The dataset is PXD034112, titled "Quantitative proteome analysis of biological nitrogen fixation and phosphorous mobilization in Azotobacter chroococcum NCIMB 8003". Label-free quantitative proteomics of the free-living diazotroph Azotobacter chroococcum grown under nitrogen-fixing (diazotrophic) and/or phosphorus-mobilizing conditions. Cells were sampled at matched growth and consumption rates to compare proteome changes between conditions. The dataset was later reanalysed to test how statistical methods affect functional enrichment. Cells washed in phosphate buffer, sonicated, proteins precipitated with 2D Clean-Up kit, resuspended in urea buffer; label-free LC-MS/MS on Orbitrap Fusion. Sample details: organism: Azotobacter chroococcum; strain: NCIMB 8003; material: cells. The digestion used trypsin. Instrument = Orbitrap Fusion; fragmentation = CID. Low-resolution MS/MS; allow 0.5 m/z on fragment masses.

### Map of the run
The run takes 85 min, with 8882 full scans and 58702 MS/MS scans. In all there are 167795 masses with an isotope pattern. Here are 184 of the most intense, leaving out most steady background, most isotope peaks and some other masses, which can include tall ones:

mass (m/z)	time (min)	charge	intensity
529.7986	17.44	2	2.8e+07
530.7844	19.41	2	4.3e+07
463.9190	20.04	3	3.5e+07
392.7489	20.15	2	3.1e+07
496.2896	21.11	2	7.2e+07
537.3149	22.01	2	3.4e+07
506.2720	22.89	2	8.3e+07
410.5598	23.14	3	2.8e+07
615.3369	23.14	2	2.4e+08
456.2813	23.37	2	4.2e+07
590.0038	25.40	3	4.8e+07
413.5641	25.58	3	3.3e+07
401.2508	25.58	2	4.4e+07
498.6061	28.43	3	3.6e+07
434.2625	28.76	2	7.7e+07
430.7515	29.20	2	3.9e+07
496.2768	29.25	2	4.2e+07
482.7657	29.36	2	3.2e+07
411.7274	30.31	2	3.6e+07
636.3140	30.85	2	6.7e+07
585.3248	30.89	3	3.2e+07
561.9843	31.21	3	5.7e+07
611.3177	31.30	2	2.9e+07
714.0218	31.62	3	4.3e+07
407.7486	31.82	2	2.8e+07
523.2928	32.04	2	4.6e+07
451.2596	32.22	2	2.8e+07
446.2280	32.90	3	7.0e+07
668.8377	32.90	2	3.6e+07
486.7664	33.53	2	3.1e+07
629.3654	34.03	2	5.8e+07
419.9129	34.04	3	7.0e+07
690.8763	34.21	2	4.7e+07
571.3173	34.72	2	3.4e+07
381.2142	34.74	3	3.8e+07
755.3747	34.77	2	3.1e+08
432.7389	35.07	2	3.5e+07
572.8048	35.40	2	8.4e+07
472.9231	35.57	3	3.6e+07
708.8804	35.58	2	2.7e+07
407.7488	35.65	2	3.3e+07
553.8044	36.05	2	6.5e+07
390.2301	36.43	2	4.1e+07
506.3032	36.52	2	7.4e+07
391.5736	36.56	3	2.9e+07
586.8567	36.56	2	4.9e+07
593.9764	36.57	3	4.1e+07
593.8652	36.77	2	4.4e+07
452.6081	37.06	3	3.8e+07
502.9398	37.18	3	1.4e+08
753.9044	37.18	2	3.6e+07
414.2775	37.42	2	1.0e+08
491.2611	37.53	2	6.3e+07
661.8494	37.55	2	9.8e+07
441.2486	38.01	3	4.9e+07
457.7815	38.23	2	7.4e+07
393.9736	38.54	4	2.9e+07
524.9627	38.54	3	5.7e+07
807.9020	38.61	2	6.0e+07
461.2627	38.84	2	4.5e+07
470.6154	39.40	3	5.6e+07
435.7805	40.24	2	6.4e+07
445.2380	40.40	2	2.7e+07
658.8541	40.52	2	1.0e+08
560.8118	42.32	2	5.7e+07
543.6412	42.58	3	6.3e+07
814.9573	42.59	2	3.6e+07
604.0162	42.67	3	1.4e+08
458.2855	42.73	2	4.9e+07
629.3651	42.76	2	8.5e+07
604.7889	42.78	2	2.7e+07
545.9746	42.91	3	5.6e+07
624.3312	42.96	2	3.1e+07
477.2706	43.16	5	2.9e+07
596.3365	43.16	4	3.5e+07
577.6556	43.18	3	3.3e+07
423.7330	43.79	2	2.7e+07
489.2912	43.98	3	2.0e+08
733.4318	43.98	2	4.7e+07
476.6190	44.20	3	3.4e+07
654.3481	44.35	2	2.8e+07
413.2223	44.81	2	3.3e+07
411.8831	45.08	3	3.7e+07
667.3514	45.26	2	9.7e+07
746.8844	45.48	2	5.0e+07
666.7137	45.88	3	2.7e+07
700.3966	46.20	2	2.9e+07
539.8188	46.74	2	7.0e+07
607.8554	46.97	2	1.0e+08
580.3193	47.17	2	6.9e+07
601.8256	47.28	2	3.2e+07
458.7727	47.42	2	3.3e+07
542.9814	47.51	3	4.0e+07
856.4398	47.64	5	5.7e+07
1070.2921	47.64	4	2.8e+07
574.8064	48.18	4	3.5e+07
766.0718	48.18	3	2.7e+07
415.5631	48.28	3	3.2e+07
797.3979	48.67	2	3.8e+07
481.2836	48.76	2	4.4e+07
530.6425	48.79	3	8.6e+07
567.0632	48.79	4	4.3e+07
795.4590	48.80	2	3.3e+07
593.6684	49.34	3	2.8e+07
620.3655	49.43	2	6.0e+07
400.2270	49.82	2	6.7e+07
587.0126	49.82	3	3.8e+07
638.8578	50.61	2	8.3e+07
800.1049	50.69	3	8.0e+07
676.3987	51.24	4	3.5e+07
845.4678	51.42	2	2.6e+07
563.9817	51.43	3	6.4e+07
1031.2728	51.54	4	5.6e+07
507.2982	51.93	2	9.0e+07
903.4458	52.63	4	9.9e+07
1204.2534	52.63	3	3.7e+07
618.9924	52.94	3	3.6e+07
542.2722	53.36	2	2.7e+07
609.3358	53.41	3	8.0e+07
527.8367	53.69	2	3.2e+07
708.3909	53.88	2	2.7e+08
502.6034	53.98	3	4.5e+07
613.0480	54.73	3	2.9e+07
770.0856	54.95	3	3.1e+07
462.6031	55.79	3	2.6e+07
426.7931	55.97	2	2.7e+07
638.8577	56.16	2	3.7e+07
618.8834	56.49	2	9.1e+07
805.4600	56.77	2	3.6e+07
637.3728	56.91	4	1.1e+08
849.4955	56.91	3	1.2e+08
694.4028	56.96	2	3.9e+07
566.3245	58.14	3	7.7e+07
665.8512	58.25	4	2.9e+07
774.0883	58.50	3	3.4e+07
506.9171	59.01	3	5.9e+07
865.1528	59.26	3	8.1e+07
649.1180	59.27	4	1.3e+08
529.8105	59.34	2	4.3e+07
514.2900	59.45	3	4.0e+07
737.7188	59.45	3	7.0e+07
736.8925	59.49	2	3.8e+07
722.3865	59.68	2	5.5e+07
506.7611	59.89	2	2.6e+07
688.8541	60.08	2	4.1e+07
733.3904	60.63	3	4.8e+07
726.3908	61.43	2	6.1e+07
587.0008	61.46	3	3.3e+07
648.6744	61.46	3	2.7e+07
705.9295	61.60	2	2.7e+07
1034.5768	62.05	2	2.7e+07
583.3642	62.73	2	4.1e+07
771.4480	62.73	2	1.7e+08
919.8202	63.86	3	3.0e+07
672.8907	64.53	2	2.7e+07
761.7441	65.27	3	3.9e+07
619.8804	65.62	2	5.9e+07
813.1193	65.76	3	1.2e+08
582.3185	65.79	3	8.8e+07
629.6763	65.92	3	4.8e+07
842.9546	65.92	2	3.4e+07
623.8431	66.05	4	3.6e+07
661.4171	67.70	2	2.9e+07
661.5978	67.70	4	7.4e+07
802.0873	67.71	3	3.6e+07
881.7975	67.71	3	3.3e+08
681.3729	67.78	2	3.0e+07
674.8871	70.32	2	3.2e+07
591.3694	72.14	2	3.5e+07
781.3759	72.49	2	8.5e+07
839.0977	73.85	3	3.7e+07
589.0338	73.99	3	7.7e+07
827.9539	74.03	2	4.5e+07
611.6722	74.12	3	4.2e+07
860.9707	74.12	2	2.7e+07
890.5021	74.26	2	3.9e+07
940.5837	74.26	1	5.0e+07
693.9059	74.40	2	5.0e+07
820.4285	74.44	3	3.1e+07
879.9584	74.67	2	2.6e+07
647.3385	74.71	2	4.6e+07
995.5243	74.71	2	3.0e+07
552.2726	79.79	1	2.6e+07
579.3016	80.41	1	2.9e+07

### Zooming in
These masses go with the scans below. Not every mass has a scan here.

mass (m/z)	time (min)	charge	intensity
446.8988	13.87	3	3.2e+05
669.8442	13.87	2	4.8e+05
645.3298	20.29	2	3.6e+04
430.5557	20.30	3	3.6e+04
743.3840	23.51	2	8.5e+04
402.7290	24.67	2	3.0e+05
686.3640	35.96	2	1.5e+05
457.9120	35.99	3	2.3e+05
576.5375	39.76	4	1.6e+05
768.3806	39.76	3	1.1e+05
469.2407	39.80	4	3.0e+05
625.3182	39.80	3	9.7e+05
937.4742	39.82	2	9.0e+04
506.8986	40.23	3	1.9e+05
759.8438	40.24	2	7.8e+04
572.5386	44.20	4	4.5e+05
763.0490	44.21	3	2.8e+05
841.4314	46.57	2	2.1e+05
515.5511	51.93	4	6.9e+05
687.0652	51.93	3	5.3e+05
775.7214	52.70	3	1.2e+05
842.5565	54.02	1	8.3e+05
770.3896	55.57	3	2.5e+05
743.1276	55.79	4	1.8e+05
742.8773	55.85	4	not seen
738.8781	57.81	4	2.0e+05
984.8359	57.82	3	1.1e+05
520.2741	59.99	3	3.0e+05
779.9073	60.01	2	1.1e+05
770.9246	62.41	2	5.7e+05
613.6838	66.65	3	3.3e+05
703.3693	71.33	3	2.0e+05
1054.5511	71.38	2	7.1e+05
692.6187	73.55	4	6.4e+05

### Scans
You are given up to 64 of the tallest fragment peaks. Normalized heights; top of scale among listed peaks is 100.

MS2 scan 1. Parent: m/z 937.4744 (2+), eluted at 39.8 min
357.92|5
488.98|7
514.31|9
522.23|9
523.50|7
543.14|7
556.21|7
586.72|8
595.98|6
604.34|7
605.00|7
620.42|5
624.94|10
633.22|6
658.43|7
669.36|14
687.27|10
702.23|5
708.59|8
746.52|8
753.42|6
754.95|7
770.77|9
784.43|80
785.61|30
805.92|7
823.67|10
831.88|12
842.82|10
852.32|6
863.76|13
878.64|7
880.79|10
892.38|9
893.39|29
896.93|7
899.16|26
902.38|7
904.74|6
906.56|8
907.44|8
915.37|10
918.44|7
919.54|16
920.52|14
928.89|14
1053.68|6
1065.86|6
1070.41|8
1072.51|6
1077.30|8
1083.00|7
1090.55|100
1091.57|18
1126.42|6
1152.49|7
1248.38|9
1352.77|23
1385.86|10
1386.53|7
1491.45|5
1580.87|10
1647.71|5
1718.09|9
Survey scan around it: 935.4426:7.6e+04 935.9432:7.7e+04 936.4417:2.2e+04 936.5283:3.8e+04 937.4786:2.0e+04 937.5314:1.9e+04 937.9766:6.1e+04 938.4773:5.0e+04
Ion assignments:
- b4, 522.23
- b5, 669.36
- b6, 784.43
- b6 iso1, 785.61
- b7-H2O, 823.67
- y9, 863.76
- prec-H2O²⁺, 928.89
- y12-H2O, 1072.51
- y12, 1090.55
- y12 iso1, 1091.57
- y14, 1352.77
- b13, 1385.86
- y16, 1580.87
Leading candidate: HRLDFDGAVASSEATAAR (confidence 90%)

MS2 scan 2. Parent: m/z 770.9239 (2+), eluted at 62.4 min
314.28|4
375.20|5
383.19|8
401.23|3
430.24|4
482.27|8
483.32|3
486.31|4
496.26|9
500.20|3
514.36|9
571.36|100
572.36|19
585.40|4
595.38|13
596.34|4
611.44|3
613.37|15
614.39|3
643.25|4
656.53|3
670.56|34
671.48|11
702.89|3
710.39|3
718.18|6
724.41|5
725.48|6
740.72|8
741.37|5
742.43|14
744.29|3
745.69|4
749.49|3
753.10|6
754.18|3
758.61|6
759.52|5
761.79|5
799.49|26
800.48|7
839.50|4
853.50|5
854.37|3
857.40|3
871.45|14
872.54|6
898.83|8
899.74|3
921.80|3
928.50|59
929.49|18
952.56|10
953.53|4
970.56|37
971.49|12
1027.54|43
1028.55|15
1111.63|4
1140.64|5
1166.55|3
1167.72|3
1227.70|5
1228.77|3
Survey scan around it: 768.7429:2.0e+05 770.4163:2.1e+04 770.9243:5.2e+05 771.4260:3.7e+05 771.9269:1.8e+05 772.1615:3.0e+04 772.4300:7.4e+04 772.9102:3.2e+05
Ion assignments:
- b3, 314.28
- y3, 375.20
- b4-H2O, 383.19
- b4, 401.23
- a5, 486.31
- b5-H2O, 496.26
- b5, 514.36
- y5, 571.36
- y5 iso1, 572.36
- a6, 585.40
- b6-H2O, 595.38
- b6, 613.37
- y6, 670.56
- y6 iso1, 671.48
- b7-H2O, 724.41
- b7, 742.43
- y7, 799.49
- y7 iso1, 800.48
- b8-H2O, 853.50
- b8-H2O iso1, 854.37
- b8, 871.45
- b8 iso1, 872.54
- y8, 928.50
- y8 iso1, 929.49
- b9-H2O, 952.56
- b9-H2O iso1, 953.53
- b9, 970.56
- b9 iso1, 971.49
- y9, 1027.54
- y9 iso1, 1028.55
- y10, 1140.64
- y11, 1227.70
- y11 iso1, 1228.77
Leading candidate: AELSLVEEVPVAER (confidence 99%)

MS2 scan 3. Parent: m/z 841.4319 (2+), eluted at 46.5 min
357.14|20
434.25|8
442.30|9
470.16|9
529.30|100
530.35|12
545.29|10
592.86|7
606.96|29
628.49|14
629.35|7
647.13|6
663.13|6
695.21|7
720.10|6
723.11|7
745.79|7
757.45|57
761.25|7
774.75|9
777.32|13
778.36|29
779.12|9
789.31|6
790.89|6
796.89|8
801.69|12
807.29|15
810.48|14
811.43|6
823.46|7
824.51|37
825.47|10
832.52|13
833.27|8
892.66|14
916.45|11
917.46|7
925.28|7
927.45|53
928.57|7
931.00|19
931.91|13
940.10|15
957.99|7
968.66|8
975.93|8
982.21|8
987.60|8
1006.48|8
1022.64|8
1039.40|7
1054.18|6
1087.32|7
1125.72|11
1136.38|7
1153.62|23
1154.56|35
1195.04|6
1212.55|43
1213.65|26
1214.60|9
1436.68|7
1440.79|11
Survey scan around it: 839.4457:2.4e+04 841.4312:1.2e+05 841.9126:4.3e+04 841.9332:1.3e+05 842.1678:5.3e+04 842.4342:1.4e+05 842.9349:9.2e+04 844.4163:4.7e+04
Ion assignments:
- b3, 357.14
- a4, 442.30
- b4, 470.16
- y5, 529.30
- y5 iso1, 530.35
- y11²⁺, 606.96
- y6, 628.49
- y6 iso1, 629.35
- b6, 695.21
- prec-H2O²⁺, 832.52
- y8, 916.45
- y8 iso1, 917.46
- y9, 987.60
- b10, 1153.62
- y11, 1212.55
- y11 iso1, 1213.65
- b13, 1436.68
- y13, 1440.79
Leading candidate: LQDLPQAC[Carbamidomethyl]QVPGEAR (confidence 99%)

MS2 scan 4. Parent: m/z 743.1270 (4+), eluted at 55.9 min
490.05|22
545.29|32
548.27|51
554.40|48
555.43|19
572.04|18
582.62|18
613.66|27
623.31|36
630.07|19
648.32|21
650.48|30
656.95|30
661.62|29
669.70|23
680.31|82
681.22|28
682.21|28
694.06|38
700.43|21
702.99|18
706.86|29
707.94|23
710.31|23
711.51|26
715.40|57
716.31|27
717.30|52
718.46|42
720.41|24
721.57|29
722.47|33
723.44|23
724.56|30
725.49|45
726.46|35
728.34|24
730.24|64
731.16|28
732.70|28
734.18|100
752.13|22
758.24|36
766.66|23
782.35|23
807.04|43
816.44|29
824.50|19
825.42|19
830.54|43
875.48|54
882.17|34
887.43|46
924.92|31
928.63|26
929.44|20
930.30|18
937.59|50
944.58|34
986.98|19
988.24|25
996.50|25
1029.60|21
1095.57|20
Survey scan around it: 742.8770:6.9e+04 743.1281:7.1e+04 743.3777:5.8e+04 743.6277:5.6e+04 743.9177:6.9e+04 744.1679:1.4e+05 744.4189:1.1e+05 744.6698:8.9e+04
Ion assignments:
- b10²⁺ or y5-H2O, 548.27
- y6, 623.31
- b12²⁺, 661.62
- y7, 680.31
- y7 iso1, 681.22
- b20³⁺, 730.24
- y16²⁺, 824.50
- y9, 882.17
- y18²⁺, 937.59
- y19²⁺ or b18²⁺, 986.98
- y10 or b9, 996.50
- b10, 1095.57
Leading candidate: RGVVEPGDWVILTKGDSYNTTGGTNGM[Oxidation]K with an M+1 precursor (confidence 85%); else something else (confidence 15%)

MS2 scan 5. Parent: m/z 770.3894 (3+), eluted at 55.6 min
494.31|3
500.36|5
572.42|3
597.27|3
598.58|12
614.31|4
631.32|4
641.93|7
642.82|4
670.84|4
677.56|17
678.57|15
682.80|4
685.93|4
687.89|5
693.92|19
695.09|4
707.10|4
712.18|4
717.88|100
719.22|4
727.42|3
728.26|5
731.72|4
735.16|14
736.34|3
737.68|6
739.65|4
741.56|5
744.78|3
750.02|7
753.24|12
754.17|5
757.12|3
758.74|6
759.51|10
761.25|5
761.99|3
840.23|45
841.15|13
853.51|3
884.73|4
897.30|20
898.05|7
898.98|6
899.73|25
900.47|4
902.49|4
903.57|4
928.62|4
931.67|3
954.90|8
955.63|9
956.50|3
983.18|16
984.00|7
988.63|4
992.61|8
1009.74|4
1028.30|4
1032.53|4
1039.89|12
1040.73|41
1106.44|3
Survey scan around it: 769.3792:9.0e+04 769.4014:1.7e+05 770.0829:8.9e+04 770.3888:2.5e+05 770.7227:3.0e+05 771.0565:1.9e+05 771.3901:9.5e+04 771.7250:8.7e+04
Ion assignments:
- y11²⁺ or y17³⁺, 598.58
- b6, 631.32
- y13²⁺, 677.56
- y20³⁺, 693.92
- b7, 728.26
- y14²⁺, 735.16
- b15²⁺, 753.24
- y16²⁺, 840.23
- y17²⁺, 897.30
- y8, 902.49
- y18²⁺, 954.90
- y19²⁺ or b19²⁺, 983.18
- y20²⁺, 1039.89
Leading candidate: VMNGDNPLDASGVHPEAYPVVK (confidence 99%)

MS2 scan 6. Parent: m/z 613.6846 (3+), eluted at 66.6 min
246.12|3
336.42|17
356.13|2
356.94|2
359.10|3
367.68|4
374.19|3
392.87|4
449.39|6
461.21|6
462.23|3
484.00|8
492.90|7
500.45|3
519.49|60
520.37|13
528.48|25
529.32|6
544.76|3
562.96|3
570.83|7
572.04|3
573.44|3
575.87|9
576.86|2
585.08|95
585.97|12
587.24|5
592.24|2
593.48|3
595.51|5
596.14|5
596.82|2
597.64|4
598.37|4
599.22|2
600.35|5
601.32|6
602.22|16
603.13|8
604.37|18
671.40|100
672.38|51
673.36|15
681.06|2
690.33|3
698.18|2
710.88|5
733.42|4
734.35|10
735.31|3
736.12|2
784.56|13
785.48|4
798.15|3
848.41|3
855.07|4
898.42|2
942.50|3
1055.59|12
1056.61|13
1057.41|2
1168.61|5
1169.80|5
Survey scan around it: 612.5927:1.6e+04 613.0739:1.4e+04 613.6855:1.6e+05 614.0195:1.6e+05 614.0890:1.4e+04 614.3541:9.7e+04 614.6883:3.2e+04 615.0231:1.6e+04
Ion assignments:
- y2, 246.12
- y6²⁺, 336.42
- b7²⁺, 367.68
- y3, 374.19
- b8²⁺, 449.39
- y4, 461.21
- b9-H2O²⁺, 484.00
- b9²⁺, 492.90
- b10-H2O²⁺, 519.49
- b10²⁺, 528.48
- b11-H2O²⁺, 575.87
- b11²⁺, 585.08
- y6, 671.40
- y6 iso1, 672.38
- b14²⁺, 733.42
- b7, 734.35
- b7 iso1, 735.31
- y7, 784.56
- y7 iso1, 785.48
- y9, 942.50
- b10, 1055.59
- b11, 1168.61
Leading candidate: HIALIDAYSALPISQAR (confidence 99%)

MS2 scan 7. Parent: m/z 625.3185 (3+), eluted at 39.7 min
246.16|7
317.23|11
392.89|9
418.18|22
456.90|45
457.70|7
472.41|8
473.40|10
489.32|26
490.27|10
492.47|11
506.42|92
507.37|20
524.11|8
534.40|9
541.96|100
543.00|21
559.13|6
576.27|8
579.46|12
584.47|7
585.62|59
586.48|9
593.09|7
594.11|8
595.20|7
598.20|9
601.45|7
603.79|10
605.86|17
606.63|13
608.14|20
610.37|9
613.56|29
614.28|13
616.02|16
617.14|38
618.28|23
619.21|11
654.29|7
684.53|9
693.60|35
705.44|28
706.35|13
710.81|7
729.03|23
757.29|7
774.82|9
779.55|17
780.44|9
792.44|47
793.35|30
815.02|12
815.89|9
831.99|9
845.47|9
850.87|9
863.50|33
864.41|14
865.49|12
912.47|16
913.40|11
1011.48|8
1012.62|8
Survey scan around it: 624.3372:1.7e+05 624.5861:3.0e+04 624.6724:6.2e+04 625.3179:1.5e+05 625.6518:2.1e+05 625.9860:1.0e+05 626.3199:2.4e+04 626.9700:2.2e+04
Ion assignments:
- y2, 246.16
- y3, 317.23
- b6²⁺, 392.89
- y4, 418.18
- b8²⁺, 456.90
- y5, 489.32
- y5 iso1, 490.27
- b9²⁺, 506.42
- b10²⁺, 541.96
- b11-H2O²⁺, 576.27
- b11²⁺, 585.62
- b13-H2O²⁺, 684.53
- b13²⁺, 693.60
- y7, 705.44
- y7 iso1, 706.35
- b14²⁺, 729.03
- b15²⁺, 779.55
- y8, 792.44
- y8 iso1, 793.35
- b16²⁺, 815.02
- y9-H2O, 845.47
- y9, 863.50
- y9 iso1, 864.41
- b8, 912.47
- b8 iso1, 913.40
- b9, 1011.48
Leading candidate: HRLDFDGAVASSEATAAR (confidence 99%)

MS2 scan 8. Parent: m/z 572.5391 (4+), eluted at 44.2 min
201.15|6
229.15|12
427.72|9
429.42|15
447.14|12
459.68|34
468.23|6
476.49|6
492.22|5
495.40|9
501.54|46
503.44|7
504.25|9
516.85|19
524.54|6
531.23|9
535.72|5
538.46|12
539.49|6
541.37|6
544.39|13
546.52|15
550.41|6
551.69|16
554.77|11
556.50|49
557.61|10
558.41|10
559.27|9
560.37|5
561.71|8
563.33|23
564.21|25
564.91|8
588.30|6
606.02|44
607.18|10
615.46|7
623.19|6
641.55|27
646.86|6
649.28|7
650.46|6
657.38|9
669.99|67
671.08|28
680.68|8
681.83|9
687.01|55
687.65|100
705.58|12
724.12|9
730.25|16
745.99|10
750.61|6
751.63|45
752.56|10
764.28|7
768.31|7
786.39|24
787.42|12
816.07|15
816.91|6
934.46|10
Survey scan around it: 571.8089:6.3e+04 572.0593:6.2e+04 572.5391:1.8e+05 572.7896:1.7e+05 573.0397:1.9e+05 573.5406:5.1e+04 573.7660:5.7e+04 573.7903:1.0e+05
Ion assignments:
- a2, 201.15
- b2, 229.15
- y7²⁺, 427.72
- y12³⁺, 447.14
- y4, 492.22
- y13³⁺, 501.54
- y14³⁺, 544.39
- y9²⁺, 556.50
- y10²⁺, 606.02
- y11²⁺, 641.55
- b6, 657.38
- y12²⁺, 669.99
- y18³⁺, 687.01
- y19³⁺, 730.25
- y13²⁺, 751.63
- b7-H2O, 768.31
- b7, 786.39
- b7 iso1, 787.42
- y14²⁺, 816.07
Leading candidate: VETDLVEYGAVEQHPKMEGR (confidence 99%)

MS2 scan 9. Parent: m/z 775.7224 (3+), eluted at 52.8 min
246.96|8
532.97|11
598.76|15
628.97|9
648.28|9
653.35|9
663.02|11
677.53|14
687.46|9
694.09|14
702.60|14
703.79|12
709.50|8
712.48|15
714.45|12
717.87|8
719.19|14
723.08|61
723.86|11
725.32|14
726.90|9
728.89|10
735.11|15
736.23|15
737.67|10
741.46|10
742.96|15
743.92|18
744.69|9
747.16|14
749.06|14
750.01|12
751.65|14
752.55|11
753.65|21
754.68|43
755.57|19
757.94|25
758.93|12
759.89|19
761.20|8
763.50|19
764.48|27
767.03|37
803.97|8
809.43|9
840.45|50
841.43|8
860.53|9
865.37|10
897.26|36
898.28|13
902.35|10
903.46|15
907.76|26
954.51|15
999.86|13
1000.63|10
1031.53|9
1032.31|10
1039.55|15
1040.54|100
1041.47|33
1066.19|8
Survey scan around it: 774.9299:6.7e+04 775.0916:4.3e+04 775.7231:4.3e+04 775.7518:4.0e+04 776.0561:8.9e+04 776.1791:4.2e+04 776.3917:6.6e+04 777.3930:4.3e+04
Compared with scan 5, this peptide measures about 16.00 Da heavier. The peaks in common include scan 5's y8, y13²⁺, y14²⁺ and y17²⁺.
Ion assignments:
- y13²⁺, 677.53
- b14²⁺, 712.48
- y14²⁺, 735.11
- y17²⁺, 897.26
- y8, 902.35
- y18²⁺ or b9-H2O, 954.51
- y9, 1039.55
Leading candidate: VM[Oxidation]NGDNPLDASGVHPEAYPVVK (confidence 95%)

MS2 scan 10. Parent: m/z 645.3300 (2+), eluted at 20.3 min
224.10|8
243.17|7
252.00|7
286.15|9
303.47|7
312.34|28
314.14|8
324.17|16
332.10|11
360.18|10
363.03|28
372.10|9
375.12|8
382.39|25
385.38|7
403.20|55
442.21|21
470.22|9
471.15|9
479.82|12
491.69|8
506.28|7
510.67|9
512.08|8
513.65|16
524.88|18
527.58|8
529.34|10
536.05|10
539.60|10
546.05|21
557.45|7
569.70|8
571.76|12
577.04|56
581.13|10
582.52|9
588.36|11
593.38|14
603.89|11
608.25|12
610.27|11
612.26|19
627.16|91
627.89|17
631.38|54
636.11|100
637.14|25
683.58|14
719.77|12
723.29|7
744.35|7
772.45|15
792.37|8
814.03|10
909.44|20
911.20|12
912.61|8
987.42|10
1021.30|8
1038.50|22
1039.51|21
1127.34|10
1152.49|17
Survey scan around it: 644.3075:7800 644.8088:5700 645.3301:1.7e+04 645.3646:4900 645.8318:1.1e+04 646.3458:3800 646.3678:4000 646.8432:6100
Ion assignments:
- a2, 224.10
- b2, 252.00
- y2-NH3, 286.15
- b3-H2O, 363.03
- y4, 546.05
- y9²⁺, 577.04
- b5, 631.38
- prec-H2O²⁺, 636.11
- b6, 744.35
- y6, 772.45
- y7, 909.44
- b8, 987.42
- y8, 1038.50
- y9, 1152.49
Leading candidate: HNEHLLNEQR (confidence 99%)

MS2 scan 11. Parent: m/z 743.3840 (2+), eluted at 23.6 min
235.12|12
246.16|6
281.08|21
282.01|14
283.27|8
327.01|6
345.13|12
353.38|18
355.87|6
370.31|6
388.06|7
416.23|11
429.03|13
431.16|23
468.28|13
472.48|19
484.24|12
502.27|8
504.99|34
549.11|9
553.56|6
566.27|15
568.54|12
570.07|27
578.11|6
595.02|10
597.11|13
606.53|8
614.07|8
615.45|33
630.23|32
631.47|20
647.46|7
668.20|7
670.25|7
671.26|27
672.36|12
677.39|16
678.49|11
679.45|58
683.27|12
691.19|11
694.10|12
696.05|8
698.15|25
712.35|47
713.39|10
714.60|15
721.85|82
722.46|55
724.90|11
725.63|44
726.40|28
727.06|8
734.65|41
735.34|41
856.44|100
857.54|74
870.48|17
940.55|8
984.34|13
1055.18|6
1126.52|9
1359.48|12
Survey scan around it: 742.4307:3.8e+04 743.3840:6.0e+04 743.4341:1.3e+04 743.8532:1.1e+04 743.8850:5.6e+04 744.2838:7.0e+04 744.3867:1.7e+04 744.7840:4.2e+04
Ion assignments: no assignments
Leading candidate: unassigned

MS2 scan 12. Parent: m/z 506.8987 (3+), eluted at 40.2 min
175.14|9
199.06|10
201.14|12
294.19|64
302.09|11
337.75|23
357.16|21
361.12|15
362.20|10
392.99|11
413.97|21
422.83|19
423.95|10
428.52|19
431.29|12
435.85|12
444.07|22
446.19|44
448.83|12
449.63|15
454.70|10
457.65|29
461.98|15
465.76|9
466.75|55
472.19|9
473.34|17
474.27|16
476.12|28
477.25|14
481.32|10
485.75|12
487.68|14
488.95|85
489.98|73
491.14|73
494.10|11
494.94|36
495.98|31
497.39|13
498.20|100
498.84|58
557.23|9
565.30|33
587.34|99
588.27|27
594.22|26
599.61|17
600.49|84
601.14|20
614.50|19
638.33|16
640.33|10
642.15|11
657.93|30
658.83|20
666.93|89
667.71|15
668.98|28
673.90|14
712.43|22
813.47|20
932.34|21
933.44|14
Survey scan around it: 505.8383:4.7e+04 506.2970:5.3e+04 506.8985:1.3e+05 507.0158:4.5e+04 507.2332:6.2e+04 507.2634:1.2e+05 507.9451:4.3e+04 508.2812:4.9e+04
Ion assignments:
- y1, 175.14
- y4²⁺, 294.19
- y5²⁺, 337.75
- y2, 361.12
- b9²⁺, 466.75
- y8²⁺, 481.32
- y4, 587.34
- y4 iso1, 588.27
- y11²⁺, 666.93
- b9, 932.34
- b9 iso1, 933.44
Leading candidate: SVSHFGDDSPEWR (confidence 99%)

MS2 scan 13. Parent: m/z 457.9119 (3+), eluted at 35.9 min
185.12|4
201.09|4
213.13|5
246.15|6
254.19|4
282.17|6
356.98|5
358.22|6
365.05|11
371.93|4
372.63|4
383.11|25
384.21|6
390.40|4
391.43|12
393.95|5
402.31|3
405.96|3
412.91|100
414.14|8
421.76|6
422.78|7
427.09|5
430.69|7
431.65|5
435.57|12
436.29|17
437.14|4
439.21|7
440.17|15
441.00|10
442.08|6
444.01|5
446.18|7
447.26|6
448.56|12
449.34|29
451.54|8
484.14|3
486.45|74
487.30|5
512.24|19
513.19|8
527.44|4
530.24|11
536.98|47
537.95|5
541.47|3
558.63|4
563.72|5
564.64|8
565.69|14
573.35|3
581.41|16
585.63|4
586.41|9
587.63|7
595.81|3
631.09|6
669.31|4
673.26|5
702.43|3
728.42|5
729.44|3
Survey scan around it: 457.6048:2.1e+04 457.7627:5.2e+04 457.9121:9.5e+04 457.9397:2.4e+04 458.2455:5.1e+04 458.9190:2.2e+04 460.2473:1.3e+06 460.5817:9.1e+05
Ion assignments:
- b2, 201.09
- b4-H2O, 383.11
- y11³⁺, 391.43
- y8²⁺, 412.91
- y4, 446.18
- y9²⁺, 486.45
- b5-H2O, 530.24
- y10²⁺, 536.98
- y11²⁺, 586.41
Leading candidate: EAVTFGHPSGTLR (confidence 90%)

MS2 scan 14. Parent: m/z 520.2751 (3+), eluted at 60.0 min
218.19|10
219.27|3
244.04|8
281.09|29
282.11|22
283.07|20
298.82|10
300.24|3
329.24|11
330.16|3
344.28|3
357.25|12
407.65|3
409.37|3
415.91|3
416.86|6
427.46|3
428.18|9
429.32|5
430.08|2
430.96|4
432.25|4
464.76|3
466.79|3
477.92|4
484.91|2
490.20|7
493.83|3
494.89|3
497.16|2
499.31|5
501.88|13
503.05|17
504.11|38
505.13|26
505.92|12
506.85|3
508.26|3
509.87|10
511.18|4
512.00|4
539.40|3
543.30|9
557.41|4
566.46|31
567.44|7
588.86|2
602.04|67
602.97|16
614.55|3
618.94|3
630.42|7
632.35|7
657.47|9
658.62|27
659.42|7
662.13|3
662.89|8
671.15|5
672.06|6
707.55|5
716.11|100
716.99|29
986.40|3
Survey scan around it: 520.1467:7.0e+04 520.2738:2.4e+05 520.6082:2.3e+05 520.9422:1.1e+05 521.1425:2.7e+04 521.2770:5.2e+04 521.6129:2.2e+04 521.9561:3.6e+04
Ion assignments:
- y2, 218.19
- b3, 244.04
- b4, 357.25
- b5, 428.18
- y4, 432.25
- y8²⁺, 501.88
- y9²⁺, 566.46
- y10²⁺, 602.04
- y11²⁺, 658.62
- y12²⁺, 716.11
Leading candidate: GADLAEWERVVDAK (confidence 99%)

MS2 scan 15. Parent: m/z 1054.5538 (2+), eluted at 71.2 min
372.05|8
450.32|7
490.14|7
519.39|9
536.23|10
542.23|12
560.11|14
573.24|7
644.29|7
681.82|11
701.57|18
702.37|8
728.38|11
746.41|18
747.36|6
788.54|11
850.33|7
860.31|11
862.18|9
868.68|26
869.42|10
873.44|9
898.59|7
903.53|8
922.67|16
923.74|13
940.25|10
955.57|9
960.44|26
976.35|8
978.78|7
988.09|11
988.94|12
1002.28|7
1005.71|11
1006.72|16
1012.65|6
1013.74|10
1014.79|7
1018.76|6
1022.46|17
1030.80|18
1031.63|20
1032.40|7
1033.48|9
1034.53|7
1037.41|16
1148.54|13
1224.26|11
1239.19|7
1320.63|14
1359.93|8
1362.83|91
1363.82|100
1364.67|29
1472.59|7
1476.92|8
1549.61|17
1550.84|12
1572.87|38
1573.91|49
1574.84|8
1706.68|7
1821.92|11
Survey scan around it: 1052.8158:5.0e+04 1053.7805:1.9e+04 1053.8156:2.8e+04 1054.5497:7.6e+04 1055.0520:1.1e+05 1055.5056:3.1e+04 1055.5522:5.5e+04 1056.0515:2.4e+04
Ion assignments:
- b5, 536.23
- y5, 573.24
- y6, 644.29
- y14²⁺, 681.82
- b7-H2O, 728.38
- b7, 746.41
- b7 iso1, 747.36
- y8, 788.54
- y17²⁺, 868.68
- y10, 960.44
- y11, 1031.63
- b11, 1148.54
- b13, 1320.63
- y14, 1362.83
- y16, 1572.87
Leading candidate: LGSDYPLPAYATAGSAGLDLR (confidence 90%)

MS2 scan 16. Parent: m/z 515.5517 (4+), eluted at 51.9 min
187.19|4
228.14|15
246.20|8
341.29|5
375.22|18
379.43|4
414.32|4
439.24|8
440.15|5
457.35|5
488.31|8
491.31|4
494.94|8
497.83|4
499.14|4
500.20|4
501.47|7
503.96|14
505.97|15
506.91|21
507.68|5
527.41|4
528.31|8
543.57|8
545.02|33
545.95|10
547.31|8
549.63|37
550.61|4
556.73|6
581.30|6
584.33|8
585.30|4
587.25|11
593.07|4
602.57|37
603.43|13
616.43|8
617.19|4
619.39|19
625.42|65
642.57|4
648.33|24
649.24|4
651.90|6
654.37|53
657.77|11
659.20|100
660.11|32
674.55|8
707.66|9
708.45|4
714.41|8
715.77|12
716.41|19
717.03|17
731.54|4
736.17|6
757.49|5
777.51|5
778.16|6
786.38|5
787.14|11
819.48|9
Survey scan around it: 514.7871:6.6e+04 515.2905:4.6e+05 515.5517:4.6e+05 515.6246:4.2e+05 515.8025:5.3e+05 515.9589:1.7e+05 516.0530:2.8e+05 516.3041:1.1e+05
Ion assignments:
- b2, 187.19
- y2-H2O, 228.14
- y2, 246.20
- y3, 375.22
- b4, 414.32
- y4, 488.31
- b5, 527.41
- y10²⁺, 528.31
- y15³⁺, 549.63
- b6, 584.33
- b6 iso1, 585.30
- y11²⁺, 593.07
- y17³⁺, 625.42
- b12²⁺, 651.90
- y18³⁺, 654.37
- y12²⁺, 674.55
- y7, 757.49
Leading candidate: VSNLLGKYEGKLPATIEAR (confidence 99%)

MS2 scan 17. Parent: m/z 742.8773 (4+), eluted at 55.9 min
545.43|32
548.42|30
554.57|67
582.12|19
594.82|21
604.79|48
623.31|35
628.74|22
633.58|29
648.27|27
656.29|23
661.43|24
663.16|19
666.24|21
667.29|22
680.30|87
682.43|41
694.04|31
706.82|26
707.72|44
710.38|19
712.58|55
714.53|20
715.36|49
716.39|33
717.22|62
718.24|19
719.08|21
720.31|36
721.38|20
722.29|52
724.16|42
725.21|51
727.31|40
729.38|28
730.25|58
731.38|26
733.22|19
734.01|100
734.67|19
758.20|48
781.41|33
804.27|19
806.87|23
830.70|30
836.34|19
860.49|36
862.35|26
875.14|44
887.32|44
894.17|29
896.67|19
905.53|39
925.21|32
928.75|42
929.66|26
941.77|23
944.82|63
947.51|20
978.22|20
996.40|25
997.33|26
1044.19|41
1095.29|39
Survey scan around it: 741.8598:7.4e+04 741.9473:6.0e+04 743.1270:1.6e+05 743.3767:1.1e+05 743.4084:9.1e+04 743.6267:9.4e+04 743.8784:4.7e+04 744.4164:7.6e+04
Ion assignments:
- b11²⁺, 604.79
- y6, 623.31
- b12²⁺, 661.43
- y7, 680.30
- y8, 781.41
- b16²⁺, 862.35
- b17²⁺, 905.53
- y10 or b9, 996.40
- b19²⁺, 1044.19
Leading candidate: RGVVEPGDWVILTKGDSYNTTGGTNGM[Oxidation]K (confidence 99%)

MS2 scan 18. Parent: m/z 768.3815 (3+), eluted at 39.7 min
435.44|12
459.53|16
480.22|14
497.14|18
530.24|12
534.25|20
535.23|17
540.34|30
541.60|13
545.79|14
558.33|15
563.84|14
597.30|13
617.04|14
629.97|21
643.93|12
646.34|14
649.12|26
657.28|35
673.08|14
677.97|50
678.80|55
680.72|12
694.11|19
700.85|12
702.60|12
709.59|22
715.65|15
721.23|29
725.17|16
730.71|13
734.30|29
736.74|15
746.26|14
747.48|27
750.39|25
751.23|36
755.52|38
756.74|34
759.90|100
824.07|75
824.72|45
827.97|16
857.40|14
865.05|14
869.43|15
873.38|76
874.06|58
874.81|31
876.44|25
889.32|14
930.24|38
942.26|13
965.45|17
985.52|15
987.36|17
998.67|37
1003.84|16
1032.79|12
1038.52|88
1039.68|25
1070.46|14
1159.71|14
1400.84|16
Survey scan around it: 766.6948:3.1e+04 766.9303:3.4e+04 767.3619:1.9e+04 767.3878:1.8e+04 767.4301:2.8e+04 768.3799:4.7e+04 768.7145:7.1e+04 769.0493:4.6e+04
Relative to scan 8, this peptide measures about 16.00 Da heavier. Shared peaks include scan 8's b6. Moved by the same mass, divided by the ion's charge: that scan's y12²⁺ to 677.97, y14²⁺ to 824.07.
Ion assignments:
- b10-H2O²⁺ or a5, 530.24
- b5-H2O, 540.34
- b5, 558.33
- b6, 657.28
- y12²⁺, 677.97
- y14²⁺, 824.07
- y15²⁺, 873.38
- y16²⁺, 930.24
- y17²⁺, 987.36
- y8, 998.67
Leading candidate: VETDLVEYGAVEQHPKM[Oxidation]EGR (confidence 90%)

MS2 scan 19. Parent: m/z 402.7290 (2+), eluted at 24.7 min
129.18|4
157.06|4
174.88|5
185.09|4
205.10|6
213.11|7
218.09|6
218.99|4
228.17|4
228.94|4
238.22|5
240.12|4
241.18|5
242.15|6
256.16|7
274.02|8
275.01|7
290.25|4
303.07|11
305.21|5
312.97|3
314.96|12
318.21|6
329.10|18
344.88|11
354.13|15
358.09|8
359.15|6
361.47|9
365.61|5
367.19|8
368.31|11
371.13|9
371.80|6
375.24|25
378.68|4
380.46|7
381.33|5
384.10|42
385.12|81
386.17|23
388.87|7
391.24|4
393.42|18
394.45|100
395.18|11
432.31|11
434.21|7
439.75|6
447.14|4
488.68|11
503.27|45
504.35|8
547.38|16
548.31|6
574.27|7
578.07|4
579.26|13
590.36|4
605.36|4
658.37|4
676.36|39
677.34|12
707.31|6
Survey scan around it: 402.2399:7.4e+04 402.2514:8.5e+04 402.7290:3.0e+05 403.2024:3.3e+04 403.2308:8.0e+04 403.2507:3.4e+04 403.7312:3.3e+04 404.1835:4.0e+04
Ion assignments:
- y2, 218.09
- b3-NH3, 240.12
- b4-H2O or y7²⁺, 367.19
- b4-NH3, 368.31
- b4, 385.12
- b4 iso1, 386.17
- b7, 658.37
- y6, 676.36
- y6 iso1, 677.34
Leading candidate: AGQKAMAK (confidence 70%); else something else (confidence 30%)

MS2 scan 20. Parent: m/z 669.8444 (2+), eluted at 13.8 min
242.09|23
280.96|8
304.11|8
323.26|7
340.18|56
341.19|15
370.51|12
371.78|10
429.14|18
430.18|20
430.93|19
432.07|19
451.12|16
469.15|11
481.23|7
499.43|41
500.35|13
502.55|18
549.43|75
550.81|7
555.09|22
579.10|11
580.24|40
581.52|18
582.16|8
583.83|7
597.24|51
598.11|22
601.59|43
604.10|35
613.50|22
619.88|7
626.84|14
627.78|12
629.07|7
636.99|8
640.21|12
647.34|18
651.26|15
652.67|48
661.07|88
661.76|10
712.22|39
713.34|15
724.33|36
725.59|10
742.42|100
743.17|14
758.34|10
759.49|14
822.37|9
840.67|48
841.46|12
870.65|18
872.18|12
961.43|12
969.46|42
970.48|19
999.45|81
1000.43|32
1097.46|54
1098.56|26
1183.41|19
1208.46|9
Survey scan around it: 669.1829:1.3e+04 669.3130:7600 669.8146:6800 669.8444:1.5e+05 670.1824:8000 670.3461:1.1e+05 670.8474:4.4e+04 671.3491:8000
Ion assignments:
- b2, 242.09
- y3, 340.18
- b6²⁺, 371.78
- y4-H2O, 451.12
- y4, 469.15
- b4-H2O, 481.23
- b4, 499.43
- b4 iso1, 500.35
- y9²⁺, 549.43
- y5-NH3, 580.24
- y5, 597.24
- y5 iso1, 598.11
- y10²⁺, 613.50
- prec-H2O²⁺, 661.07
- y6, 712.22
- y6 iso1, 713.34
- b6, 742.42
- y7-H2O, 822.37
- y8, 969.46
- y8 iso1, 970.48
- b8, 999.45
- b8 iso1, 1000.43
- y9, 1097.46
- y9 iso1, 1098.56
Leading candidate: IQKEKDQEPSH (confidence 99%)

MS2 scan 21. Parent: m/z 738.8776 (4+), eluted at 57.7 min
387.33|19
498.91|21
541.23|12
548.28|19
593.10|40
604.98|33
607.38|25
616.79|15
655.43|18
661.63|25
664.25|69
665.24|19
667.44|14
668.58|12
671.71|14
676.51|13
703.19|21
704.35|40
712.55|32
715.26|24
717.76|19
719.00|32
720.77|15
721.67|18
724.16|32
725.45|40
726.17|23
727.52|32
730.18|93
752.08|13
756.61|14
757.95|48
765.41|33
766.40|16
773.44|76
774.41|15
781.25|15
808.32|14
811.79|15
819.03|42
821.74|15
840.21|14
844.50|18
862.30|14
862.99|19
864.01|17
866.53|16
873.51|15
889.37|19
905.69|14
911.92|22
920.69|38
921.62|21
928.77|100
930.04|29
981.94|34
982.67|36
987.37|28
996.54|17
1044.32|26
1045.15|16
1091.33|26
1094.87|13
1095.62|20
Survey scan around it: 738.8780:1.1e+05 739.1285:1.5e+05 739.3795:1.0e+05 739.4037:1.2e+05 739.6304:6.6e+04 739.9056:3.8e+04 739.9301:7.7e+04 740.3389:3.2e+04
Against scan 17, the neutral mass is about 16.00 Da lighter. Recurring here: that scan's b11²⁺, b12²⁺, b16²⁺, b17²⁺ and b19²⁺. Shifted by that mass: that scan's y6 to 607.38, y7 to 664.25, y8 to 765.41.
Ion assignments:
- b9²⁺, 498.91
- b5, 541.23
- b10²⁺, 548.28
- b11²⁺, 604.98
- y6, 607.38
- b12²⁺, 661.63
- y7, 664.25
- y7 iso1, 665.24
- b20³⁺, 730.18
- y8, 765.41
- y8 iso1, 766.40
- b16²⁺, 862.30
- y9, 866.53
- b17²⁺, 905.69
- b18²⁺, 987.37
- b9, 996.54
- b19²⁺, 1044.32
- b20²⁺, 1094.87
- b10, 1095.62
Leading candidate: RGVVEPGDWVILTKGDSYNTTGGTNGMK (confidence 99%)

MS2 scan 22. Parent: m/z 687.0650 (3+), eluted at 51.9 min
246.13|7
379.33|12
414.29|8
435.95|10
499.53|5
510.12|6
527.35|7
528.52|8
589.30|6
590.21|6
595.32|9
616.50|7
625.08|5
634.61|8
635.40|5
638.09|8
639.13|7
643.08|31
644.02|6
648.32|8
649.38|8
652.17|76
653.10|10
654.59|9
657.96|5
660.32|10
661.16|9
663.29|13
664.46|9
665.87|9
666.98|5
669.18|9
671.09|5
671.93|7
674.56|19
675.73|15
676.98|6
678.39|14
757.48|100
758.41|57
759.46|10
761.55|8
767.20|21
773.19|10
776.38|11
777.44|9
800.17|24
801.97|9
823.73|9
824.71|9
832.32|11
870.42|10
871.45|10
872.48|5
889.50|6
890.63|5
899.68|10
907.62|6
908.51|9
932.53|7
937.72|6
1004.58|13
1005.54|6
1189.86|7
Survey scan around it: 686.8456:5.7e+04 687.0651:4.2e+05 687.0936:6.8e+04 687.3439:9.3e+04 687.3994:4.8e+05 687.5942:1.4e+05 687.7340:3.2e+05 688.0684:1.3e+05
Same neutral mass as scan 16, in a different charge state and at about the same time. The peaks in common include scan 16's b4, b5, b12²⁺, y2, y7, y10²⁺ and y12²⁺.
Ion assignments:
- y2, 246.13
- y7²⁺, 379.33
- b4, 414.29
- y8²⁺, 435.95
- b5, 527.35
- y10²⁺, 528.52
- y5, 589.30
- b11²⁺, 595.32
- b12-H2O²⁺, 643.08
- b12²⁺, 652.17
- y6, 660.32
- y12²⁺, 674.56
- y7, 757.48
- y7 iso1, 758.41
- y14²⁺, 767.20
- y15²⁺, 823.73
- y8, 870.42
- b17²⁺, 907.62
- b9, 1004.58
- b9 iso1, 1005.54
Leading candidate: VSNLLGKYEGKLPATIEAR (confidence 99%)

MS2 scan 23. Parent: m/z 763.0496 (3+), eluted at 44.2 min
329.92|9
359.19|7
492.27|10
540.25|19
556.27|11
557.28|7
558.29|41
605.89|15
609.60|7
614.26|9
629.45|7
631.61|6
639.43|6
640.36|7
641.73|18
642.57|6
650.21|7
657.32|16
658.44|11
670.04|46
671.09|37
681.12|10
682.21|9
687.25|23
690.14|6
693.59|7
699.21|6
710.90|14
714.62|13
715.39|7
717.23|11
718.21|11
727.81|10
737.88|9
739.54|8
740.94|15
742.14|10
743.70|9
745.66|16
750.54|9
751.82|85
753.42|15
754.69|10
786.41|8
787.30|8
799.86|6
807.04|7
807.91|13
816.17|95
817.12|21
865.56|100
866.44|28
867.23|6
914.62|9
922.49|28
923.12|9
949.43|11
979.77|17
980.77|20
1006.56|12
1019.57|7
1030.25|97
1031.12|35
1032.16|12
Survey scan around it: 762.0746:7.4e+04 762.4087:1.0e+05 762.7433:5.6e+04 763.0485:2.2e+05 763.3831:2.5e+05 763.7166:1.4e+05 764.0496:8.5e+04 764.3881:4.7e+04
Same neutral mass as scan 8, in a different charge state and at about the same time. Shared peaks include that scan's y4, y9²⁺, y10²⁺, y11²⁺, y12²⁺, y13²⁺, y14²⁺ and y18³⁺.
Ion assignments:
- y6²⁺, 359.19
- y4, 492.27
- b5-H2O, 540.25
- y9²⁺, 556.27
- b5, 558.29
- y10²⁺, 605.89
- a6, 629.45
- b6-H2O, 639.43
- y11²⁺, 641.73
- b6, 657.32
- y12²⁺, 670.04
- y18³⁺, 687.25
- y6 or b13²⁺, 717.23
- y13²⁺, 751.82
- b7, 786.41
- y14-H2O²⁺, 807.04
- y14²⁺, 816.17
- y15²⁺, 865.56
- b8, 949.43
- y17²⁺, 979.77
- b9, 1006.56
- b18-H2O²⁺, 1019.57
- y18²⁺, 1030.25
Leading candidate: VETDLVEYGAVEQHPKMEGR (confidence 99%)

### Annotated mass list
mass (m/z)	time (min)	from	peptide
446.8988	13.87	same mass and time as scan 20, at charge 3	IQKEKDQEPSH
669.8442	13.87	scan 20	IQKEKDQEPSH
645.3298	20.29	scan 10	HNEHLLNEQR
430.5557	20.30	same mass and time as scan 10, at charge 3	HNEHLLNEQR
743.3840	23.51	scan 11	unassigned
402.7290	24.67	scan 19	AGQKAMAK (uncertain)
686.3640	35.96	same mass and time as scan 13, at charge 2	EAVTFGHPSGTLR
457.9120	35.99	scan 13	EAVTFGHPSGTLR
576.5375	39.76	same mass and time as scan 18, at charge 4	VETDLVEYGAVEQHPKM[Oxidation]EGR
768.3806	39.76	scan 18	VETDLVEYGAVEQHPKM[Oxidation]EGR
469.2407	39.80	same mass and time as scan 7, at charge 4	HRLDFDGAVASSEATAAR
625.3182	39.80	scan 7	HRLDFDGAVASSEATAAR
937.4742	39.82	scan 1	HRLDFDGAVASSEATAAR
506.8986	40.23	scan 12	SVSHFGDDSPEWR
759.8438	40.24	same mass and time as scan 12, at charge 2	SVSHFGDDSPEWR
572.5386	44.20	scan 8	VETDLVEYGAVEQHPKMEGR
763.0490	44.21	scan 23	VETDLVEYGAVEQHPKMEGR
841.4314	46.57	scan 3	LQDLPQAC[Carbamidomethyl]QVPGEAR
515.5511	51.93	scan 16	VSNLLGKYEGKLPATIEAR
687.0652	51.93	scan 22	VSNLLGKYEGKLPATIEAR
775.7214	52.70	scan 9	VM[Oxidation]NGDNPLDASGVHPEAYPVVK
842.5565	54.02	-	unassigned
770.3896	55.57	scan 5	VMNGDNPLDASGVHPEAYPVVK
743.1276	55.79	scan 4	RGVVEPGDWVILTKGDSYNTTGGTNGM[Oxidation]K with an M+1 precursor
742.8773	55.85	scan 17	RGVVEPGDWVILTKGDSYNTTGGTNGM[Oxidation]K
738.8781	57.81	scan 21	RGVVEPGDWVILTKGDSYNTTGGTNGMK
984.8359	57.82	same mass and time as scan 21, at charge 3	RGVVEPGDWVILTKGDSYNTTGGTNGMK
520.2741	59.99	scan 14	GADLAEWERVVDAK
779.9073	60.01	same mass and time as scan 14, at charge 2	GADLAEWERVVDAK
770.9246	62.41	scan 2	AELSLVEEVPVAER
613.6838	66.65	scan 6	HIALIDAYSALPISQAR
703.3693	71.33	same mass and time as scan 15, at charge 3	LGSDYPLPAYATAGSAGLDLR
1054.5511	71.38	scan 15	LGSDYPLPAYATAGSAGLDLR
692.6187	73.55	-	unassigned